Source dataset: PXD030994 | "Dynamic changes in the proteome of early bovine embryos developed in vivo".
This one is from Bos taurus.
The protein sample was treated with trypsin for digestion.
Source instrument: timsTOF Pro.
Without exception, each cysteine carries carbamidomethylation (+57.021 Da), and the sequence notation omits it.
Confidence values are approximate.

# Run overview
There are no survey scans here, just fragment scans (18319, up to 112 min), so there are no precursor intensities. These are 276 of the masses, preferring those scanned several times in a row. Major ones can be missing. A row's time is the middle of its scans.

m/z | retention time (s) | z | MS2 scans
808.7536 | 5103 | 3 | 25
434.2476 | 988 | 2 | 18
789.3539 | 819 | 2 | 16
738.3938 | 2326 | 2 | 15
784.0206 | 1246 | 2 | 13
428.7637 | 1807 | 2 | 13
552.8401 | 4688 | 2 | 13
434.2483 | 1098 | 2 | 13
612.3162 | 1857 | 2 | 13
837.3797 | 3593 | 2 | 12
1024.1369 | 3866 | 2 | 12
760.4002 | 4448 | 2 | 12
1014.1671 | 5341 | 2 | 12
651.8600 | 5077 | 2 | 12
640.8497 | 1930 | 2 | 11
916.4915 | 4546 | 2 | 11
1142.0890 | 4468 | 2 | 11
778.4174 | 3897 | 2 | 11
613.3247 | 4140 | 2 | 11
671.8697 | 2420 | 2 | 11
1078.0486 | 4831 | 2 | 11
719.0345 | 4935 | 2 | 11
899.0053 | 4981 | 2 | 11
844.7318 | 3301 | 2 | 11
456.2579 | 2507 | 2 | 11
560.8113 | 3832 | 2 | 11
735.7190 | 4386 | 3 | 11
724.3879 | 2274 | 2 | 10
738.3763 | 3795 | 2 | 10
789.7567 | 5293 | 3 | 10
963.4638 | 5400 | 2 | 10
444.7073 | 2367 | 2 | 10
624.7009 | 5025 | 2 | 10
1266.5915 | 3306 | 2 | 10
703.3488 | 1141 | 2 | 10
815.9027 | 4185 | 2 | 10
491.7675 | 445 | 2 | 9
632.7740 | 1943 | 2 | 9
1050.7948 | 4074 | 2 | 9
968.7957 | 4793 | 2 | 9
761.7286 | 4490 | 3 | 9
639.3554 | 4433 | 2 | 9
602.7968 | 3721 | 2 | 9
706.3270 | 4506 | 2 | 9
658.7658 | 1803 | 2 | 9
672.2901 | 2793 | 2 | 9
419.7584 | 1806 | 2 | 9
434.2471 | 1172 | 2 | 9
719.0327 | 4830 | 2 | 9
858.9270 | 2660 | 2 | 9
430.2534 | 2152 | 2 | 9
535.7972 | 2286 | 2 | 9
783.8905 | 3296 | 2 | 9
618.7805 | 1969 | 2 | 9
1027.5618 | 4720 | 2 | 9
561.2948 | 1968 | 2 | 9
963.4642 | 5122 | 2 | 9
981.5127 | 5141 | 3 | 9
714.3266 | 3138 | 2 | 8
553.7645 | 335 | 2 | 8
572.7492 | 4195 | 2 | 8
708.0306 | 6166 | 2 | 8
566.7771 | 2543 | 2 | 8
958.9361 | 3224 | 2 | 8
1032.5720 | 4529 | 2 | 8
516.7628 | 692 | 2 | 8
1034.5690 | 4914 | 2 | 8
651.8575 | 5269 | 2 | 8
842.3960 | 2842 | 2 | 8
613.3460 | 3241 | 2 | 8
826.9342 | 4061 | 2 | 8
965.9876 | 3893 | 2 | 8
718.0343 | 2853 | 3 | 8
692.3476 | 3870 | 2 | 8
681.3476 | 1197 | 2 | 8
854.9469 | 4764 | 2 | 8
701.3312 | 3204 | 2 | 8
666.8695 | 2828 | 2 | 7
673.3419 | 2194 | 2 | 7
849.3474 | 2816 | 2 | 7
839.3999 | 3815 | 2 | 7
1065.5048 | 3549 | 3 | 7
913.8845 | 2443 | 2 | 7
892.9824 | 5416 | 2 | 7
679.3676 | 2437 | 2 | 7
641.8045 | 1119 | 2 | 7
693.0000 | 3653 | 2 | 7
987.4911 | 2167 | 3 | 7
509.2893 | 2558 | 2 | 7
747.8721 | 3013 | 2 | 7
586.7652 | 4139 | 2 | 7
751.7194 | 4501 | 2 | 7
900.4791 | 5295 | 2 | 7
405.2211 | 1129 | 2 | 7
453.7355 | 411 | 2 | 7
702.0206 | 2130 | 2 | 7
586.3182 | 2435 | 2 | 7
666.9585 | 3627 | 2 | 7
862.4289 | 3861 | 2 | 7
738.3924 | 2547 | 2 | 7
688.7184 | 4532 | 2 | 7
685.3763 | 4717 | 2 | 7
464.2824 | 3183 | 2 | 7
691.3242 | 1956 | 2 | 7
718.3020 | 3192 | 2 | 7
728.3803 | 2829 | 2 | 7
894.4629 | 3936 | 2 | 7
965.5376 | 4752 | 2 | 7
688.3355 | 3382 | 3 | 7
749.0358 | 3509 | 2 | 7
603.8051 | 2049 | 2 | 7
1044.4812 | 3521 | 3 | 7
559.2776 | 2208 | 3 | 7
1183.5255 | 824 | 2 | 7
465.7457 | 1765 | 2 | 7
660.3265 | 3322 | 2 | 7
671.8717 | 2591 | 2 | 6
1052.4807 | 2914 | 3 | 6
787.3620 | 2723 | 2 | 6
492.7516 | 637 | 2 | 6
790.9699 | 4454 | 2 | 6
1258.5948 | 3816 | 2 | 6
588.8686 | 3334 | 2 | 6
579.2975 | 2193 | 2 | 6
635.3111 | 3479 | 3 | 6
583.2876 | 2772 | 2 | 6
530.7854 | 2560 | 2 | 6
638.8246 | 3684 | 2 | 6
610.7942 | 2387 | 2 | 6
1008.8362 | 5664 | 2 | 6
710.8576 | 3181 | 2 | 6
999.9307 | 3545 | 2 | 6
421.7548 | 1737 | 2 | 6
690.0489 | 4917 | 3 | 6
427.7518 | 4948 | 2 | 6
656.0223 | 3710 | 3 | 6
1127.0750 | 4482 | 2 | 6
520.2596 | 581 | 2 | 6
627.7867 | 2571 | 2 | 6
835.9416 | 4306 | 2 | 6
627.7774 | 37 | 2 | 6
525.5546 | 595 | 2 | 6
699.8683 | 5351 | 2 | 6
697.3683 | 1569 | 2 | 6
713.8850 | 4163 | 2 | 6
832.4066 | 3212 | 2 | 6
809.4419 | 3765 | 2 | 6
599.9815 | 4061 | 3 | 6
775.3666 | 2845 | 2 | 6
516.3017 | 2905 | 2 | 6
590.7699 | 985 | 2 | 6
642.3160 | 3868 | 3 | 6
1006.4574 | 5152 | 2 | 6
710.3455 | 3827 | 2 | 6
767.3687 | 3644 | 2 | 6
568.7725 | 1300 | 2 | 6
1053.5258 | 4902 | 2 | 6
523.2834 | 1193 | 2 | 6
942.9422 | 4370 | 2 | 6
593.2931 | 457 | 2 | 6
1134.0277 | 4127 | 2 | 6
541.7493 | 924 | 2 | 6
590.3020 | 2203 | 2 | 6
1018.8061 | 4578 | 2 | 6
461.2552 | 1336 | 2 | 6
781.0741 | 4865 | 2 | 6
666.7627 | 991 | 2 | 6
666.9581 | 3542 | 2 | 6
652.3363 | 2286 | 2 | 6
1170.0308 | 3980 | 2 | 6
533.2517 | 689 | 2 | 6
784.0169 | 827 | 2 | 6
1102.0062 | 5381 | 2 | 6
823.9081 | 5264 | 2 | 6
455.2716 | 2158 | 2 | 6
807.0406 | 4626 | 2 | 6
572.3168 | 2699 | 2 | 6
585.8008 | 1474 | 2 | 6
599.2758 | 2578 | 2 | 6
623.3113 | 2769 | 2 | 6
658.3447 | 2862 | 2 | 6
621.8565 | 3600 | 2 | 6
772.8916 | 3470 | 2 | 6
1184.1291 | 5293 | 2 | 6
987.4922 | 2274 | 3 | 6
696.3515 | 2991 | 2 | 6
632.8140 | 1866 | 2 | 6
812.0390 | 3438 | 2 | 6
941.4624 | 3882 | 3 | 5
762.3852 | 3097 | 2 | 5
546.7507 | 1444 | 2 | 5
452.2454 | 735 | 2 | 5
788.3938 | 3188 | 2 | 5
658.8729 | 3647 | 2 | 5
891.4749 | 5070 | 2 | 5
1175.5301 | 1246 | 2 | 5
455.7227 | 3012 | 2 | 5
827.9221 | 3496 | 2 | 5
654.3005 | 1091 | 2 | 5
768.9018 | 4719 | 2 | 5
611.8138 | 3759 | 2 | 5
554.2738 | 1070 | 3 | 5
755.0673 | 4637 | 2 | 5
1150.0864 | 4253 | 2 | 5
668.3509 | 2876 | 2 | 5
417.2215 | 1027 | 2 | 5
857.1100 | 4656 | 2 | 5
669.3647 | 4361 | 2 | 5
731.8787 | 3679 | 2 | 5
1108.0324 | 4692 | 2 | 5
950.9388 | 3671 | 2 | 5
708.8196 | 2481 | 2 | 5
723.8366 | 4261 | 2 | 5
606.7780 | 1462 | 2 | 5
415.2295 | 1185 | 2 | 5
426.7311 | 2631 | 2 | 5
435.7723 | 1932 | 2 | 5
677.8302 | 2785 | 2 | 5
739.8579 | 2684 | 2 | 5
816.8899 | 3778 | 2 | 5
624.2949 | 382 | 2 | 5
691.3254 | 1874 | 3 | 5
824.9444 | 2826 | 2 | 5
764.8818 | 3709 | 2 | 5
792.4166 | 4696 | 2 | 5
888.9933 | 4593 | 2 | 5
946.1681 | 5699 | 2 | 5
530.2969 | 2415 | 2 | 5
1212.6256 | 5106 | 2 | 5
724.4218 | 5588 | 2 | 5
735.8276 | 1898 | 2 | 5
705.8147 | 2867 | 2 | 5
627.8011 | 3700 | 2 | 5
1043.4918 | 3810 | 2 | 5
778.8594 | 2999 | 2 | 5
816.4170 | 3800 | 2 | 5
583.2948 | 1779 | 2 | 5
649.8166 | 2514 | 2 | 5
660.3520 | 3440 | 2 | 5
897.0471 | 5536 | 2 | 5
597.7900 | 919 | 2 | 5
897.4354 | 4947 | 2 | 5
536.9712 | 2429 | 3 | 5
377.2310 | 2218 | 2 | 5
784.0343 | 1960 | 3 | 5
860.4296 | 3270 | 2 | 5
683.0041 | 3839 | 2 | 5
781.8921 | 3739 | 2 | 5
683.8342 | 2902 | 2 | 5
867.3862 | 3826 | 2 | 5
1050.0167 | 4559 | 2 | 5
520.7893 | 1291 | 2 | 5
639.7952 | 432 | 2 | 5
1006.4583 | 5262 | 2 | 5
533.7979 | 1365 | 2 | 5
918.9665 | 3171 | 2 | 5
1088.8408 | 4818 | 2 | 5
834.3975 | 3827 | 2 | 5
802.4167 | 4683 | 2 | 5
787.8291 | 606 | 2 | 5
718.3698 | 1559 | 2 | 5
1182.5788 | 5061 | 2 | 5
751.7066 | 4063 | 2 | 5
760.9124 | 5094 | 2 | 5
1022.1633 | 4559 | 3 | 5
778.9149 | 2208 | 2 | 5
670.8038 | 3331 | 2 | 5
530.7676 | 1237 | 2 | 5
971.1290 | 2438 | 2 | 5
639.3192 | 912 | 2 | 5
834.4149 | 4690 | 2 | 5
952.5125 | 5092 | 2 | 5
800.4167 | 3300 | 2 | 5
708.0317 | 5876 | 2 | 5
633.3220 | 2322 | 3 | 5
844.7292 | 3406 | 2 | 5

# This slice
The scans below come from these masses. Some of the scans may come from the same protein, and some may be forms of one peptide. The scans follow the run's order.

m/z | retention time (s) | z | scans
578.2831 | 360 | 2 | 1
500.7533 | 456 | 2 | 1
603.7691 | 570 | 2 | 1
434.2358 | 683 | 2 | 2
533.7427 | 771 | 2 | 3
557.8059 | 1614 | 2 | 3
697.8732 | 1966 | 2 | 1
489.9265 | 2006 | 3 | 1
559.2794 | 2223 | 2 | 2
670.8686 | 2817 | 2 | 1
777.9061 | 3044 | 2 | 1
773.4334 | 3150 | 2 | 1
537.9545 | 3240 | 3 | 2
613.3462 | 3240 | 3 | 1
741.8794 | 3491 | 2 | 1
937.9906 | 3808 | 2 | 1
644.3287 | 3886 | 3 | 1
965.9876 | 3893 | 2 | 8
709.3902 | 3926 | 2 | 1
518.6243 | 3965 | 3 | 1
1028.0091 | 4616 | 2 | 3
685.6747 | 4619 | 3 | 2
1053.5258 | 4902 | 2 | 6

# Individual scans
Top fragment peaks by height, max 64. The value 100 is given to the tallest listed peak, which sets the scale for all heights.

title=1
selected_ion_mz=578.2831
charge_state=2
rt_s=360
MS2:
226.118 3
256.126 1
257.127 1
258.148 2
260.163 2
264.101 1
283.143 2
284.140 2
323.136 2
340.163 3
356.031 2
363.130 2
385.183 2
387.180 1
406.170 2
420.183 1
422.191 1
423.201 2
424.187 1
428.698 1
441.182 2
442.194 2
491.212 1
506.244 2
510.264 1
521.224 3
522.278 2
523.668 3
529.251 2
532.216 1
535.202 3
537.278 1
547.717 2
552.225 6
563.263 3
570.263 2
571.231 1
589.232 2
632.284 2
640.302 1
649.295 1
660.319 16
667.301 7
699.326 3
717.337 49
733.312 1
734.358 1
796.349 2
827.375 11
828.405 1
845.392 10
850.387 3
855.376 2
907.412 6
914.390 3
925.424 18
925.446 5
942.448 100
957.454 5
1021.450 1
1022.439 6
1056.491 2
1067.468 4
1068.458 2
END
Assignment: VNPQGPGTEEK
How sure: 99%
Assignments:
226.118,int PQ
256.126,int PGT
423.201,y8²⁺
506.244,y4
563.263,y5
660.319,y6
699.326,y7-H2O
717.337,y7
845.392,y8
925.424,y9-NH3
942.448,y9
1056.491,y10

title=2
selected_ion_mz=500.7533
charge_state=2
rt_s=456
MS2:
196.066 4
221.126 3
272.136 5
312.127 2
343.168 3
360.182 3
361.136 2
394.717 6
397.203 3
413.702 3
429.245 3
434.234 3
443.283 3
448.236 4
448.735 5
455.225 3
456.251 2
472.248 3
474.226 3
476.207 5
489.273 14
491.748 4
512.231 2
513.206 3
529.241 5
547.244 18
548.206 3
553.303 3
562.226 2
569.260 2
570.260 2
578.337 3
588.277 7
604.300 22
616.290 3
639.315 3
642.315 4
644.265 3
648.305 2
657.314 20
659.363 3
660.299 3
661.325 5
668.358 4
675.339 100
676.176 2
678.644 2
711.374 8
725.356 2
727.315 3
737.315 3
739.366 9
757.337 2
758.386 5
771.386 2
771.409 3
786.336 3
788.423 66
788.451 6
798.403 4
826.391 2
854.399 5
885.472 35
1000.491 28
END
Assignment: DPLADRGEK
How sure: 99%
Assignments:
272.136,int DR
343.168,int ADR
394.717,y7²⁺
397.203,b4
434.234,y8-H2O²⁺
456.251,int LADR
472.248,y4-NH3
489.273,y4
491.748,p-H2O²⁺
512.231,b5
553.303,int PLADR
604.300,y5
675.339,y6
725.356,b7
771.386,y7-NH3
788.423,y7
854.399,b8
885.472,y8

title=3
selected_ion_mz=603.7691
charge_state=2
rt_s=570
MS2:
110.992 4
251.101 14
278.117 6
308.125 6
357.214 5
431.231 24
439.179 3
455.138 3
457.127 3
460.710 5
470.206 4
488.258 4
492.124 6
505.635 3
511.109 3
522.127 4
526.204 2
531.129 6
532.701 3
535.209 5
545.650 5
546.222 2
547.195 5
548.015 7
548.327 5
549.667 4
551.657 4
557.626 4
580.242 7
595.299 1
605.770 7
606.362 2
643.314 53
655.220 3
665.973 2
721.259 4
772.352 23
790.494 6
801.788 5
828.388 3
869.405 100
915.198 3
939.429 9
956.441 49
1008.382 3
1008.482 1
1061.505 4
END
Assignment: SYSPEPDQQR
How sure: 99%
Assignments:
251.101,b2
431.231,y3
439.179,int PEPD
470.206,y8-NH3²⁺
546.222,b5-H2O
643.314,y5
772.352,y6
869.405,y7
956.441,y8

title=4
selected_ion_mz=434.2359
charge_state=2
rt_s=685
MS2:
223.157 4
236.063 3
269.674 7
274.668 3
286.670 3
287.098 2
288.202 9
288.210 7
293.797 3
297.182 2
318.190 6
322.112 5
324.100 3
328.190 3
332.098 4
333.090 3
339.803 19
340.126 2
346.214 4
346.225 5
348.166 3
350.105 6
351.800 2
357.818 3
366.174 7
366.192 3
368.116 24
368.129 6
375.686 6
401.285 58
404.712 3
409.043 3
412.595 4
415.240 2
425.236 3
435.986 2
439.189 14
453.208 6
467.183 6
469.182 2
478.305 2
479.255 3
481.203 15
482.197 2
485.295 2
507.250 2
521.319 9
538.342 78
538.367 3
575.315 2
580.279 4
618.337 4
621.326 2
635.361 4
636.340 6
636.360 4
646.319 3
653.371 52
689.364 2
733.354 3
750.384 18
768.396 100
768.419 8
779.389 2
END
Assignment: VDDHIIR
How sure: 99%
Assignments:
269.674,y4²⁺
288.202,y2
366.174,int DHI
368.116,int DDH
401.285,y3
425.236,p-H2O²⁺
439.189,a4
467.183,b4
479.255,int DHII
481.203,int DDHI
521.319,y4-NH3
538.342,y4
635.361,y5-H2O
636.340,y5-NH3
653.371,y5
750.384,y6-H2O
768.396,y6

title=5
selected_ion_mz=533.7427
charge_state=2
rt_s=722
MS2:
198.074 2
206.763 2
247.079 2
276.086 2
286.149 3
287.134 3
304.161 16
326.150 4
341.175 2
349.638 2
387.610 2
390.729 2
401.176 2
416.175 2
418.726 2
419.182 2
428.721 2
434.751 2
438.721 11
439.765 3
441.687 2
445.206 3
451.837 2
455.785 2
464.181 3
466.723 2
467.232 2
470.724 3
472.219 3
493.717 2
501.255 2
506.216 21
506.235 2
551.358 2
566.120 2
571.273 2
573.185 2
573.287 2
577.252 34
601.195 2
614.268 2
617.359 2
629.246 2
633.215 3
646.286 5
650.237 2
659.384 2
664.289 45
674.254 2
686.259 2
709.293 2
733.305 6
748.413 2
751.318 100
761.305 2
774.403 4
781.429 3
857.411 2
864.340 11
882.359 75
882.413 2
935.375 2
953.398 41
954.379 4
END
Assignment: LAMSSASDER
How sure: 99%
Assignments:
286.149,y2-H2O
287.134,y2-NH3
304.161,y2
401.176,y3-H2O
419.182,y3
441.687,y8²⁺
472.219,b5-H2O
506.216,y4
577.252,y5
646.286,y6-H2O
664.289,y6
733.305,y7-H2O
751.318,y7
864.340,y8-H2O
882.359,y8
935.375,y9-H2O
953.398,y9

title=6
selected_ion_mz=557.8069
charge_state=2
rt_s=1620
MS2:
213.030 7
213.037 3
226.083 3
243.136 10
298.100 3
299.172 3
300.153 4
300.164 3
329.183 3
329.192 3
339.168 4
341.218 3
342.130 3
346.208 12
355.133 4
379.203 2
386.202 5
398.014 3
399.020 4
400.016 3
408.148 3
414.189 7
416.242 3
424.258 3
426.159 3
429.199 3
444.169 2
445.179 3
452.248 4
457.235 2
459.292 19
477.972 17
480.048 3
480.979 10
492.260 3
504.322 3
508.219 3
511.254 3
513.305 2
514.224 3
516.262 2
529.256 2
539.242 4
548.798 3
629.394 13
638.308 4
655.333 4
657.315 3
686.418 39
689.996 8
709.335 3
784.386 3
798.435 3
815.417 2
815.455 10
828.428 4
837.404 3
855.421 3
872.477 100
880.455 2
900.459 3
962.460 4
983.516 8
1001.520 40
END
Assignment: IEGEGAVLQAK
How sure: 99%
Assignments:
243.136,b2
300.153,b3
329.183,y3-NH3
341.218,int VLQ
346.208,y3
429.199,b4
459.292,y4
492.260,y10-H2O²⁺
539.242,b6-H2O
548.798,p-H2O²⁺
629.394,y6
638.308,b7-H2O
686.418,y7
798.435,y8-NH3
815.455,y8
872.477,y9
983.516,y10-H2O
1001.520,y10

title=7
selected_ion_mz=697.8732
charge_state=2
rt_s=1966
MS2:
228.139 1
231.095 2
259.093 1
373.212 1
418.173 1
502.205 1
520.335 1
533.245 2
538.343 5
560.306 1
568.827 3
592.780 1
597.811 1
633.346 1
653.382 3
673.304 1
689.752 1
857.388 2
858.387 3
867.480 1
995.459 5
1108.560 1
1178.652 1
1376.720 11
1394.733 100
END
Assignment: EEIRVDDHIIR
How sure: 90%
Assignments:
231.095,a2
259.093,b2
520.335,y4-H2O
538.343,y4
560.306,y9-NH3²⁺
568.827,y9²⁺
633.346,y10²⁺
653.382,y5
857.388,b7
867.480,y7
1394.733,p

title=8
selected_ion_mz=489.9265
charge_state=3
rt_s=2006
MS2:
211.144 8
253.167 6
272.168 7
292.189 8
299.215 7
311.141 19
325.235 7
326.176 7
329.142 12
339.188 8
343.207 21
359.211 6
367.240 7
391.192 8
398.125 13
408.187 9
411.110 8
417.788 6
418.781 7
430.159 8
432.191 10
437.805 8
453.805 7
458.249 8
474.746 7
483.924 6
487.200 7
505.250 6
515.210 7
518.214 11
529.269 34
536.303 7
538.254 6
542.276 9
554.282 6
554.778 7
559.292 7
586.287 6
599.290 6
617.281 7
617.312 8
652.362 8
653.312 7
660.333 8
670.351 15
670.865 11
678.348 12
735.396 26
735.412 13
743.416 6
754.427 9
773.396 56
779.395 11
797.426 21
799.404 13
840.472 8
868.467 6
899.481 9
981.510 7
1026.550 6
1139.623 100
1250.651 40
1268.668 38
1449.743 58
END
Assignment: QAEPLRPFGEAPR
How sure: 99%
Assignments:
211.144,int PL
272.168,y2
326.176,y3-NH3
329.142,b3
339.188,b6-H2O²⁺
343.207,y3
367.240,int PLR
408.187,b4-H2O
458.249,int RPFG
483.924,p-H2O³⁺
529.269,y5
554.282,b10-H2O²⁺
554.778,b10-NH3²⁺
670.351,y12²⁺
678.348,b6-NH3
773.396,y7
1139.623,y10
1250.651,y11-H2O
1268.668,y11

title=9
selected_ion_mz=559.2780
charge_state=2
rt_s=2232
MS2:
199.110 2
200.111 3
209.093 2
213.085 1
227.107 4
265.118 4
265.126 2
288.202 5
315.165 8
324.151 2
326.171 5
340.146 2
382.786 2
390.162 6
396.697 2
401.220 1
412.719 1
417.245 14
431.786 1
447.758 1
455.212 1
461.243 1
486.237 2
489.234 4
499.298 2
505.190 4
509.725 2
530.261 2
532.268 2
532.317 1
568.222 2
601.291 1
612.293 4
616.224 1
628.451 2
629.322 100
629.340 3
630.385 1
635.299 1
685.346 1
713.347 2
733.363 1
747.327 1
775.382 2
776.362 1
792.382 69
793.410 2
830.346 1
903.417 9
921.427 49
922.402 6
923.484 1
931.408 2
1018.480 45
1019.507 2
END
Assignment: VPEYPDELR
How sure: 99%
Assignments:
213.085,int PD
288.202,y2
315.165,y5²⁺
326.171,b3
390.162,int PEY
396.697,y6²⁺
417.245,y3
455.212,int PDEL
489.234,b4
505.190,int EYPD
532.268,y4
612.293,y5-NH3
629.322,y5
792.382,y6
830.346,b7
903.417,y7-H2O
921.427,y7
1018.480,y8

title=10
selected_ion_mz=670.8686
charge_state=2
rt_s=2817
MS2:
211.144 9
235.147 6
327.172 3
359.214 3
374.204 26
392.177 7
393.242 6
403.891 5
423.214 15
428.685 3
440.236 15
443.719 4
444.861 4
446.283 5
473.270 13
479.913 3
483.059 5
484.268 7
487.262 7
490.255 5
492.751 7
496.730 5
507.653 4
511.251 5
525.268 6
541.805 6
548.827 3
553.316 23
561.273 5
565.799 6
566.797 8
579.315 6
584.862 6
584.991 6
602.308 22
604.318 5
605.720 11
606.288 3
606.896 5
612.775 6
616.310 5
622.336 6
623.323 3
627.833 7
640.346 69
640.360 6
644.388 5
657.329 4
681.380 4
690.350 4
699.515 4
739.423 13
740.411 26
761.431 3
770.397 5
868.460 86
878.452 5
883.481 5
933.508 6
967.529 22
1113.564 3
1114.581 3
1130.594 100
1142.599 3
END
Assignment: PIYVEVSIHQR
How sure: 99%
Assignments:
211.144,b2
374.204,b3
392.177,int YVE
423.214,y3-NH3
440.236,y3
473.270,b4
484.268,y8²⁺
553.316,y4
565.799,y9²⁺
602.308,b5
622.336,y10²⁺
623.323,y5-NH3
640.346,y5
739.423,y6
770.397,b7-H2O
868.460,y7
883.481,b8-H2O
967.529,y8
1113.564,y9-NH3
1130.594,y9

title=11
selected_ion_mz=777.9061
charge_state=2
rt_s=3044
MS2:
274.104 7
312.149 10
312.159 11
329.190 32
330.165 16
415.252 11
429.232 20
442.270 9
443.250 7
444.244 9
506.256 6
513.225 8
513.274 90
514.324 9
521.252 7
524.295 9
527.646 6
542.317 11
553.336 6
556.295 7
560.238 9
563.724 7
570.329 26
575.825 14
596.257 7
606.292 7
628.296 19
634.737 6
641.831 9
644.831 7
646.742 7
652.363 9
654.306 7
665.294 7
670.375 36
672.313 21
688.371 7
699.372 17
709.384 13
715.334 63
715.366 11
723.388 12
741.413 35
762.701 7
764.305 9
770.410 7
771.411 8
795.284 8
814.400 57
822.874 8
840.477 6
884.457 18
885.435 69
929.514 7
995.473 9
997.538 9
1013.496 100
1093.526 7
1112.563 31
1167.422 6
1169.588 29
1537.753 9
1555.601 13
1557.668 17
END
Assignment: LSELVQAVSDPGSPR
How sure: 99%
Assignments:
312.159,b3-H2O
330.165,b3
415.252,a4
429.232,int SELV
443.250,b4
513.274,y5
514.324,a5
542.317,b5
628.296,y6
652.363,b6-H2O
670.375,b6
715.334,y7
741.413,b7
814.400,y8
840.477,b8
885.435,y9
995.473,y10-H2O
1013.496,y10
1112.563,y11
Probably co-isolated: TGDLGDINAEQLPGR (2+), giving b3 274.104, y3 329.190, y5 570.329, b7 672.313, y6 699.372, y7 770.410, y8 884.457, y9 997.538, y11 1169.588

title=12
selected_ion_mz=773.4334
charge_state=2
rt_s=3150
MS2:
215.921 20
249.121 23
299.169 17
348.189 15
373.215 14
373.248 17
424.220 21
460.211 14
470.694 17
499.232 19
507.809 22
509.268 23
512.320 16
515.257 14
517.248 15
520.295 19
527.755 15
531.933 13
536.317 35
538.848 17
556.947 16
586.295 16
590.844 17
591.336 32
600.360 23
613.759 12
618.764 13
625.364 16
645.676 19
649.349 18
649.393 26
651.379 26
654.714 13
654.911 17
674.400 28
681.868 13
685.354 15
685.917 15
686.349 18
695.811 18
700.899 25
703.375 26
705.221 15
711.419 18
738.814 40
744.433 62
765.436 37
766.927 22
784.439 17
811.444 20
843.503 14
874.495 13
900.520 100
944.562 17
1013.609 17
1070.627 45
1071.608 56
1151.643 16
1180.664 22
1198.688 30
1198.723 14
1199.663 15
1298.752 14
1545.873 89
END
Assignment: TFVQGLGVAGDVVRK
How sure: 99%
Assignments:
249.121,b2
299.169,int QGL
348.189,b3
515.257,b5-H2O
590.844,y12-H2O²⁺
591.336,y12-NH3²⁺
685.354,b7-H2O
686.349,b7-NH3
703.375,b7
744.433,y7
784.439,b8-H2O
843.503,y8
900.520,y9
1013.609,y10
1070.627,y11
1180.664,y12-H2O
1198.688,y12
1545.873,p

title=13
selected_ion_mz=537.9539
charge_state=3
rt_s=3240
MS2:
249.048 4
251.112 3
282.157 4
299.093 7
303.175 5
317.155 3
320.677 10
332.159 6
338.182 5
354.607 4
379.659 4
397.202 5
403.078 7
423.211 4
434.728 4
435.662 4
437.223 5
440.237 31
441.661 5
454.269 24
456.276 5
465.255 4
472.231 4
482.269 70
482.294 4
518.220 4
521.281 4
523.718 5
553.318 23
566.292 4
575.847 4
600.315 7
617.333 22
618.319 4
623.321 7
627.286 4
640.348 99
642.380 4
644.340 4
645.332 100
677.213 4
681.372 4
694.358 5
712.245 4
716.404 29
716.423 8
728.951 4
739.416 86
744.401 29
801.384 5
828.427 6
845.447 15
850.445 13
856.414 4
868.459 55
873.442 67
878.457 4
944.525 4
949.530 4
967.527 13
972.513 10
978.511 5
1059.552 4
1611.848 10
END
Compared with scan 10, the neutral mass is about 271.12 Da heavier. The peaks in common include that scan's y3, y4, y5, y6, y7 and y8. Moved by the same mass: that scan's b2 to 482.269 (b4 here), b3 to 645.332 (b5 here), b4 to 744.401 (b6 here), b5 to 873.442 (b7 here).
Assignment: RDPIYVEVSIHQR
How sure: 99%
Assignments:
303.175,y2
320.677,y5²⁺
338.182,int SIH
423.211,y3-NH3
434.728,y7²⁺
437.223,b7²⁺
440.237,y3
482.269,b4
553.318,y4
617.333,a5
623.321,y5-NH3
640.348,y5
645.332,b5
716.404,a6
739.416,y6
744.401,b6
845.447,a7
850.445,y7-H2O
856.414,b7-NH3
868.459,y7
873.442,b7
967.527,y8
972.513,b8
1059.552,b9
1611.848,p

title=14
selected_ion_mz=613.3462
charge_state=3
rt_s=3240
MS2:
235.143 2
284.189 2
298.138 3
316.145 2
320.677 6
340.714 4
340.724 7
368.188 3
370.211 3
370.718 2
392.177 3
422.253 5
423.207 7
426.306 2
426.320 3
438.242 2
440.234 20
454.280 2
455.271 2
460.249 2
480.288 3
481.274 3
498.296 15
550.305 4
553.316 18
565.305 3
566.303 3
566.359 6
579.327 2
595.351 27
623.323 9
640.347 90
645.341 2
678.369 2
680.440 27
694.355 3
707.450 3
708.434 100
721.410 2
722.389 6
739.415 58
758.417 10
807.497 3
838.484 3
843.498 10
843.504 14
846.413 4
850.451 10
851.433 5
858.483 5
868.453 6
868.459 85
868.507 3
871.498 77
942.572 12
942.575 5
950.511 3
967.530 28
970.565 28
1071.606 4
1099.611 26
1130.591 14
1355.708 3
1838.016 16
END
Relative to scan 13, the neutral mass is about 226.18 Da heavier. Recurring here: that scan's y3, y4, y5, y5²⁺, y6, y7 and y8. Shifted by that mass, divided by the ion's charge: scan 13's b4 to 708.434 (b6 here), b5 to 871.498 (b7 here), b6 to 970.565 (b8 here), b7 to 1099.611 (b9 here), b7²⁺ to 550.305 (b9²⁺ here).
Assignment: LLRDPIYVEVSIHQR
How sure: 99%
Assignments:
298.138,int EVS-H2O
316.145,int EVS
320.677,y5²⁺
370.211,y6²⁺
392.177,int YVE
423.207,y3-NH3
440.234,y3
480.288,b4-H2O
481.274,b4-NH3
498.296,b4
550.305,b9²⁺
553.316,y4
595.351,b5
623.323,y5-NH3
640.347,y5
680.440,a6
708.434,b6
721.410,y6-H2O
722.389,y6-NH3
739.415,y6
843.504,a7
850.451,y7-H2O
851.433,y7-NH3
868.459,y7
871.498,b7
942.572,a8
967.530,y8
970.565,b8
1071.606,a9
1099.611,b9
1130.591,y9
1838.016,p

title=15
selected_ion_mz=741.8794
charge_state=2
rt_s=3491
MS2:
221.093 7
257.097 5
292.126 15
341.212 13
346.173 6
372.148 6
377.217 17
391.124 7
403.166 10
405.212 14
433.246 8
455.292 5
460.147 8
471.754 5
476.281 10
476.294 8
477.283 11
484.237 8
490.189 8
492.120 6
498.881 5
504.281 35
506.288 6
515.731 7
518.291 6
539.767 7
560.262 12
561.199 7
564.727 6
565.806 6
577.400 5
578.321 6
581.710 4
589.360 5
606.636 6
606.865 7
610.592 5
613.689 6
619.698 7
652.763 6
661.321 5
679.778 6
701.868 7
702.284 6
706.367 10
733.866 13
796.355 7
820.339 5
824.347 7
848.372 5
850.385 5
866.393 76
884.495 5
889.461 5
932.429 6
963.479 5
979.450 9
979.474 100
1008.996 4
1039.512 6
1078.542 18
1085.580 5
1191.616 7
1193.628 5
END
Assignment: YGALVICETSELK
How sure: 99%
Assignments:
221.093,b2
292.126,b3
377.217,a4
403.166,int ICE
405.212,b4
476.281,y4
504.281,b5
539.767,y9²⁺
706.367,y6
848.372,y7-H2O
866.393,y7
979.474,y8
1078.542,y9
1191.616,y10

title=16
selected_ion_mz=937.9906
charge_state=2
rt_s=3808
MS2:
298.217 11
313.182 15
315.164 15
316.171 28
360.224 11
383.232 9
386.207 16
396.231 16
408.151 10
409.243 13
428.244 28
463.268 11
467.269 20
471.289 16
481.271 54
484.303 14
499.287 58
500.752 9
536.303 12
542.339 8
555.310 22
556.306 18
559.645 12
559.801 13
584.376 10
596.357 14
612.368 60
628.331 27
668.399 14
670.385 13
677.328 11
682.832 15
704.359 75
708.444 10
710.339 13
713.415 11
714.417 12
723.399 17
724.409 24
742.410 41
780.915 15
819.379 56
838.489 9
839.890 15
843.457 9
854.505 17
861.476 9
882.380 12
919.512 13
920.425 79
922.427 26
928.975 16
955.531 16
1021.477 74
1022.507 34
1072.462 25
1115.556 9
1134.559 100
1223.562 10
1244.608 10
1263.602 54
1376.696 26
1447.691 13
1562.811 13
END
Assignment: SVQLAIEITTN(deam)SQEAAAK
How sure: 98%
Assignments:
315.164,b3
360.224,y4
428.244,b4
471.289,a5
481.271,b5-H2O
499.287,b5
584.376,a6
612.368,b6
704.359,y7
723.399,b7-H2O
780.915,y15²⁺
819.379,y8
854.505,b8
920.425,y9
928.975,p-H2O²⁺
955.531,b9
1021.477,y10
1134.559,y11
1263.602,y12
1376.696,y13

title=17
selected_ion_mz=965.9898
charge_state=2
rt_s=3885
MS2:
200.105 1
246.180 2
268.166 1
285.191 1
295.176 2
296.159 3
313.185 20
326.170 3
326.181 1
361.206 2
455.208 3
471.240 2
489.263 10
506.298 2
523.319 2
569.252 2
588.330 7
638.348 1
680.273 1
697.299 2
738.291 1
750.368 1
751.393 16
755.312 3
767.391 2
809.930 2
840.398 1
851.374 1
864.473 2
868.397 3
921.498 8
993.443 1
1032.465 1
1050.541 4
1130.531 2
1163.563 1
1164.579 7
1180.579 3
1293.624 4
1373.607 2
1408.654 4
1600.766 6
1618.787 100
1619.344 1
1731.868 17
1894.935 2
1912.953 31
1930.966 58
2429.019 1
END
Assignment: QAIPLDENEGIYVQDVK
How sure: 99%
Assignments:
246.180,y2
285.191,a3
295.176,b3-H2O
296.159,b3-NH3
313.185,b3
326.170,int PLD
361.206,y3
455.208,int PLDE
489.263,y4
506.298,b5-NH3
523.319,b5
569.252,int PLDEN
588.330,y5
638.348,b6
750.368,b7-NH3
751.393,y6
767.391,b7
864.473,y7
921.498,y8
993.443,b9-NH3
1050.541,y9
1164.579,y10
1180.579,b11
1293.624,y11
1408.654,y12
1600.766,y14-H2O
1618.787,y14
1731.868,y15
1930.966,p

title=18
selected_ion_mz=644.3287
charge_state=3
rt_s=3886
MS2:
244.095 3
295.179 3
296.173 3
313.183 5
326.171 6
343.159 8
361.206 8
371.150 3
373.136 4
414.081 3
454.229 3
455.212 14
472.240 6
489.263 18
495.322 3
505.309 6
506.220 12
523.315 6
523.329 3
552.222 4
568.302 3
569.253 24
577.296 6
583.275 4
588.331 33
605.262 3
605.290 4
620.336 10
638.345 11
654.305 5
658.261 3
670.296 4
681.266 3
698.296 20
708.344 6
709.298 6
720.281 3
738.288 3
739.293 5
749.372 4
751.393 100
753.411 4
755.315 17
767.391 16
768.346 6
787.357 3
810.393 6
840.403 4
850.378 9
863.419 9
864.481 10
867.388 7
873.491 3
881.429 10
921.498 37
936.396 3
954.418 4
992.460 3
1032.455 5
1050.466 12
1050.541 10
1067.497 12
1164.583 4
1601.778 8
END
The same neutral mass as scan 17, in a different charge state and at about the same time. Shared peaks include scan 17's y3, y4, y5, y6, y7, y8, y9 and y10.
Assignment: QAIPLDENEGIYVQDVK
How sure: 99%
Assignments:
295.179,b3-H2O
313.183,b3
326.171,int PLD
343.159,int VQD
361.206,y3
373.136,int ENE
455.212,int PLDE
472.240,y4-NH3
489.263,y4
495.322,a5
505.309,b5-H2O
506.220,int YVQD
523.329,b5
569.253,int PLDEN
588.331,y5
620.336,b6-H2O
638.345,b6
698.296,int PLDENE
749.372,b7-H2O
751.393,y6
767.391,b7
863.419,b8-H2O
864.481,y7
881.429,b8
921.498,y8
992.460,b9-H2O
1050.466,b10-NH3
1050.541,y9
1067.497,b10
1164.583,y10
1601.778,y14-NH3

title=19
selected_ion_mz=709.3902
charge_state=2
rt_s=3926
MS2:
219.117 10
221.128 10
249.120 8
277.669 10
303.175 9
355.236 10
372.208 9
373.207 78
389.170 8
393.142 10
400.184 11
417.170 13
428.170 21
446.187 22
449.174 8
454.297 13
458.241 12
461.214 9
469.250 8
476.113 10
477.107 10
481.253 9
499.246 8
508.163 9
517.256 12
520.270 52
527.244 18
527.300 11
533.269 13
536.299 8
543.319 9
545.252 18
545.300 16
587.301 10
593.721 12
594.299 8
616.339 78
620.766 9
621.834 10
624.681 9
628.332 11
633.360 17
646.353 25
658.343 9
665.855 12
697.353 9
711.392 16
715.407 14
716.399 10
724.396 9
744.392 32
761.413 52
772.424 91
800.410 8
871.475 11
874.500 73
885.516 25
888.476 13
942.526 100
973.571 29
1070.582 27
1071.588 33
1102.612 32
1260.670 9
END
Against scan 12, this peptide measures about 128.09 Da lighter. The peaks in common include scan 12's b2. Moved by the same mass: scan 12's y7 to 616.339 (y6 here), y8 to 715.407 (y7 here), y9 to 772.424 (y8 here), y10 to 885.516 (y9 here), y11 to 942.526 (y10 here).
Assignment: TFVQGLGVAGDVVR
How sure: 99%
Assignments:
221.128,a2
249.120,b2
458.241,b4-H2O
527.300,y5-H2O
533.269,b5
545.300,y5
616.339,y6
628.332,b6-H2O
646.353,b6
715.407,y7
772.424,y8
885.516,y9
942.526,y10
1070.582,y11
1071.588,y11 isotope
Probably co-isolated: ASGTEVIQLFPEK (2+), giving y3 373.207, b5 446.187, y4 520.270, b6 545.252, y5 633.360, y6 761.413, y7 874.500, y8 973.571, y9 1102.612, y11 1260.670

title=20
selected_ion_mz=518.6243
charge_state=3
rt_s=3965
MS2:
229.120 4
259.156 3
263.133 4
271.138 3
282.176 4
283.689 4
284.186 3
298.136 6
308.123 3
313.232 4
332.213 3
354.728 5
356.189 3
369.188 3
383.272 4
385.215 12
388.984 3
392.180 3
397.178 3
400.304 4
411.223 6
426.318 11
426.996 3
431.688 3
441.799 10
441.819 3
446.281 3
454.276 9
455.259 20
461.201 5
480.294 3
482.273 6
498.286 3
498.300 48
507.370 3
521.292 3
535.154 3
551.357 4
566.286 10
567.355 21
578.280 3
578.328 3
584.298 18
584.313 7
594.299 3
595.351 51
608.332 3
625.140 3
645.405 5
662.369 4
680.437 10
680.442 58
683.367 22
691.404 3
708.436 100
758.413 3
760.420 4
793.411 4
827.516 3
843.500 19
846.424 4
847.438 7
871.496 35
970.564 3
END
Relative to scan 14, the neutral mass is about 284.17 Da lighter. The peaks in common include that scan's b4, b5, b6, b7 and b8. Shifted by that mass: that scan's y5 to 356.189 (y3 here), y6 to 455.259 (y4 here), y7 to 584.298 (y5 here), y8 to 683.367 (y6 here), y9 to 846.424 (y7 here).
Assignment: LLRDPIYVEVSIH
How sure: 99%
Assignments:
356.189,y3
369.188,int RDP
383.272,b3
385.215,int LRD
392.180,int YVE
455.259,y4
480.294,b4-H2O
498.300,b4
566.286,y5-H2O
567.355,a5
578.328,b5-NH3
584.298,y5
595.351,b5
680.442,a6
683.367,y6
691.404,b6-NH3
708.436,b6
843.500,a7
846.424,y7
871.496,b7
970.564,b8

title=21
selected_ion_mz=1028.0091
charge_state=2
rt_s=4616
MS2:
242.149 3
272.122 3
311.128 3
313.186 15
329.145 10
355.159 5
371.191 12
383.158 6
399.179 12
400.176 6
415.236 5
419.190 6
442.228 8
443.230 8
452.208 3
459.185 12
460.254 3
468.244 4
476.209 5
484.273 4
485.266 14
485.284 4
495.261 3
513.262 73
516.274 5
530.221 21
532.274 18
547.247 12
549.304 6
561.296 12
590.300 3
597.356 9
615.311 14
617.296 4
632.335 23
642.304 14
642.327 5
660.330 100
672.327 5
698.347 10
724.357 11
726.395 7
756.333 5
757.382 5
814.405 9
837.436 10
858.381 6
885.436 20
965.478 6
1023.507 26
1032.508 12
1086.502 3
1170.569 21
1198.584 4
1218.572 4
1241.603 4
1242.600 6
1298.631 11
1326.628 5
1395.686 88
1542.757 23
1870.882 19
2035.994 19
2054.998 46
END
Assignment: ALQEAFPGAFGELYTQNAK
How sure: 99%
Assignments:
313.186,b3
329.145,int QEA
442.228,b4
443.230,y4-NH3
460.254,y4
476.209,int QEAF
485.266,a5
495.261,b5-H2O
513.262,b5
561.296,y5
632.335,a6
642.327,b6-H2O
660.330,b6
698.347,y13²⁺
724.357,y6
757.382,b7
814.405,b8
837.436,y7
885.436,b9
1023.507,y9
1032.508,b10
1170.569,y10
1218.572,b12
1241.603,y11
1242.600,y11 isotope
1298.631,y12
1395.686,y13
1542.757,y14
1870.882,y17
2054.998,p
Probably co-isolated: IQEIIEQLDITTSEYEK (2+), giving b2 242.149, b3 371.191, b4 484.273, b5 597.356, b6 726.395, y6 756.333, y10 1198.584, y11 1326.628

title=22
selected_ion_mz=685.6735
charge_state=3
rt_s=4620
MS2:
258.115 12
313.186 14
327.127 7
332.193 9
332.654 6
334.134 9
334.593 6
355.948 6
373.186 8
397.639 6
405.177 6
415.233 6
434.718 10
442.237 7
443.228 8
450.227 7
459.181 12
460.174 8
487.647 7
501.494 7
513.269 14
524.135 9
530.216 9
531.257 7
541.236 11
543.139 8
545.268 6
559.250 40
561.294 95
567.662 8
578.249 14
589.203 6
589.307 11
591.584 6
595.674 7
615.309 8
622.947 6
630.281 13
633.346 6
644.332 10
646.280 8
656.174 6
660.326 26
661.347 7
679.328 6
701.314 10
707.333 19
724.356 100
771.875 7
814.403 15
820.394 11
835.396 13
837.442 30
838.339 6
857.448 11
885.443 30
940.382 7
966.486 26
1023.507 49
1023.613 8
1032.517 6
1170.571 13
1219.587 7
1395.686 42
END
The same neutral mass as scan 21, in a different charge state and at about the same time. The peaks in common include that scan's b9, b10, y5, y6, y7, y9, y10 and y13.
Assignment: ALQEAFPGAFGELYTQNAK
How sure: 99%
Assignments:
313.186,b3
332.193,y3
373.186,int AFPG
405.177,int AFGE
442.237,b4
443.228,y4-NH3
513.269,b5
559.250,int PGAFGE
561.294,y5
660.326,b6
707.333,y6-NH3
724.356,y6
771.875,y14²⁺
814.403,b8
837.442,y7
857.448,a9
885.443,b9
966.486,y8
1023.507,y9
1032.517,b10
1170.571,y10
1395.686,y13

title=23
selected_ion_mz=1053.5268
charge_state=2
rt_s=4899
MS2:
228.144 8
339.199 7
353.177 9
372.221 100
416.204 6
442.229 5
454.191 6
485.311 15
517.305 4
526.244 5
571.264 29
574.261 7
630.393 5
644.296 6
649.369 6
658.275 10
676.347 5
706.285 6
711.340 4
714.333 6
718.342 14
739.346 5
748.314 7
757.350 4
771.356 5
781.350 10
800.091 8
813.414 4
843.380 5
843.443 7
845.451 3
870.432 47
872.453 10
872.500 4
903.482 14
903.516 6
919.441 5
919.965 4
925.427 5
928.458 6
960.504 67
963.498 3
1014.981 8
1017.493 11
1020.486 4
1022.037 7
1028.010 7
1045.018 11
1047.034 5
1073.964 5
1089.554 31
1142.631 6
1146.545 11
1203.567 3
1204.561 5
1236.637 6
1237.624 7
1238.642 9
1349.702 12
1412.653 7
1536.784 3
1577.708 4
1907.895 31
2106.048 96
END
Assignment: VVAGDEWLFEGPGTYIPQK
How sure: 99%
Assignments:
339.199,int IPQ
372.221,y3
442.229,b5
485.311,y4
571.264,b6
739.346,b7-H2O
757.350,b7
870.432,b8
903.482,y8
960.504,y9
1017.493,b9
1045.018,p-NH3²⁺
1089.554,y10
1146.545,b10
1203.567,b11
1204.561,b11 isotope
1236.637,y11
1349.702,y12
1907.895,y17
2106.048,p

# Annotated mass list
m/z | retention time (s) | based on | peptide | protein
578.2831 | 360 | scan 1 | VNPQGPGTEEK | GPC1
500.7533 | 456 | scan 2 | DPLADRGEK | MVP
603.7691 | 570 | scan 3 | SYSPEPDQQR | TPP1
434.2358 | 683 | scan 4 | VDDHIIR | SEMA3A
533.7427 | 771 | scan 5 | LAMSSASDER | GPC1
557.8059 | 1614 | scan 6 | IEGEGAVLQAK | MVP
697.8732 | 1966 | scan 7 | EEIRVDDHIIR | SEMA3A
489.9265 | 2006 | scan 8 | QAEPLRPFGEAPR | GPC1
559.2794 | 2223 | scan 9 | VPEYPDELR | ZP4
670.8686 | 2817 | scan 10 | PIYVEVSIHQR | ZP4
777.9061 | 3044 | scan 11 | LSELVQAVSDPGSPR | TPP1
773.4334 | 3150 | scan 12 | TFVQGLGVAGDVVRK | GPC1
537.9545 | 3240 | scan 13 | RDPIYVEVSIHQR | ZP4
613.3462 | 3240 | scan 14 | LLRDPIYVEVSIHQR | ZP4
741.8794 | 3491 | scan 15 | YGALVICETSELK | TSFM
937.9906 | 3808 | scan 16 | SVQLAIEITTN(deam)SQEAAAK | a variant or close relative of MVP
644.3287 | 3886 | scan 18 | QAIPLDENEGIYVQDVK | MVP
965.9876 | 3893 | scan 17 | QAIPLDENEGIYVQDVK | MVP
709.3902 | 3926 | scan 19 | TFVQGLGVAGDVVR | GPC1
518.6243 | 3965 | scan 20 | LLRDPIYVEVSIH | ZP4
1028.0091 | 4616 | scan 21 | ALQEAFPGAFGELYTQNAK | GPC1
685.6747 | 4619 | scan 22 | ALQEAFPGAFGELYTQNAK | GPC1
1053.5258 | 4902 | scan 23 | VVAGDEWLFEGPGTYIPQK | MVP

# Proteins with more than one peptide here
- Scans 1, 5, 8, 12, 19, 21 and 22: 6 peptides of Glypican-1 (GPC1, G3X745). These scans cover residues 121-139, 195-207, 222-236, 348-358 and 405-414 of its 559 residues.
- Scans 2, 6, 16, 17, 18 and 23: 5 peptides of Major vault protein (MVP, Q3SYU9) or of its close relatives.
- Scans 3 and 11: 2 peptides of Tripeptidyl-peptidase 1 (TPP1, Q0V8B6). These scans cover residues 20-29 and 61-75 of its 563 residues.
- Scans 4 and 7: 2 peptides of Semaphorin 3A (SEMA3A, A0A3Q1MQE8). These scans cover residues 677-687 of its 829 residues.
- Scans 9, 10, 13, 14 and 20: 5 peptides of Zona pellucida sperm-binding protein 4 (ZP4, Q9BH11). These scans cover residues 26-34 and 341-355 of its 534 residues.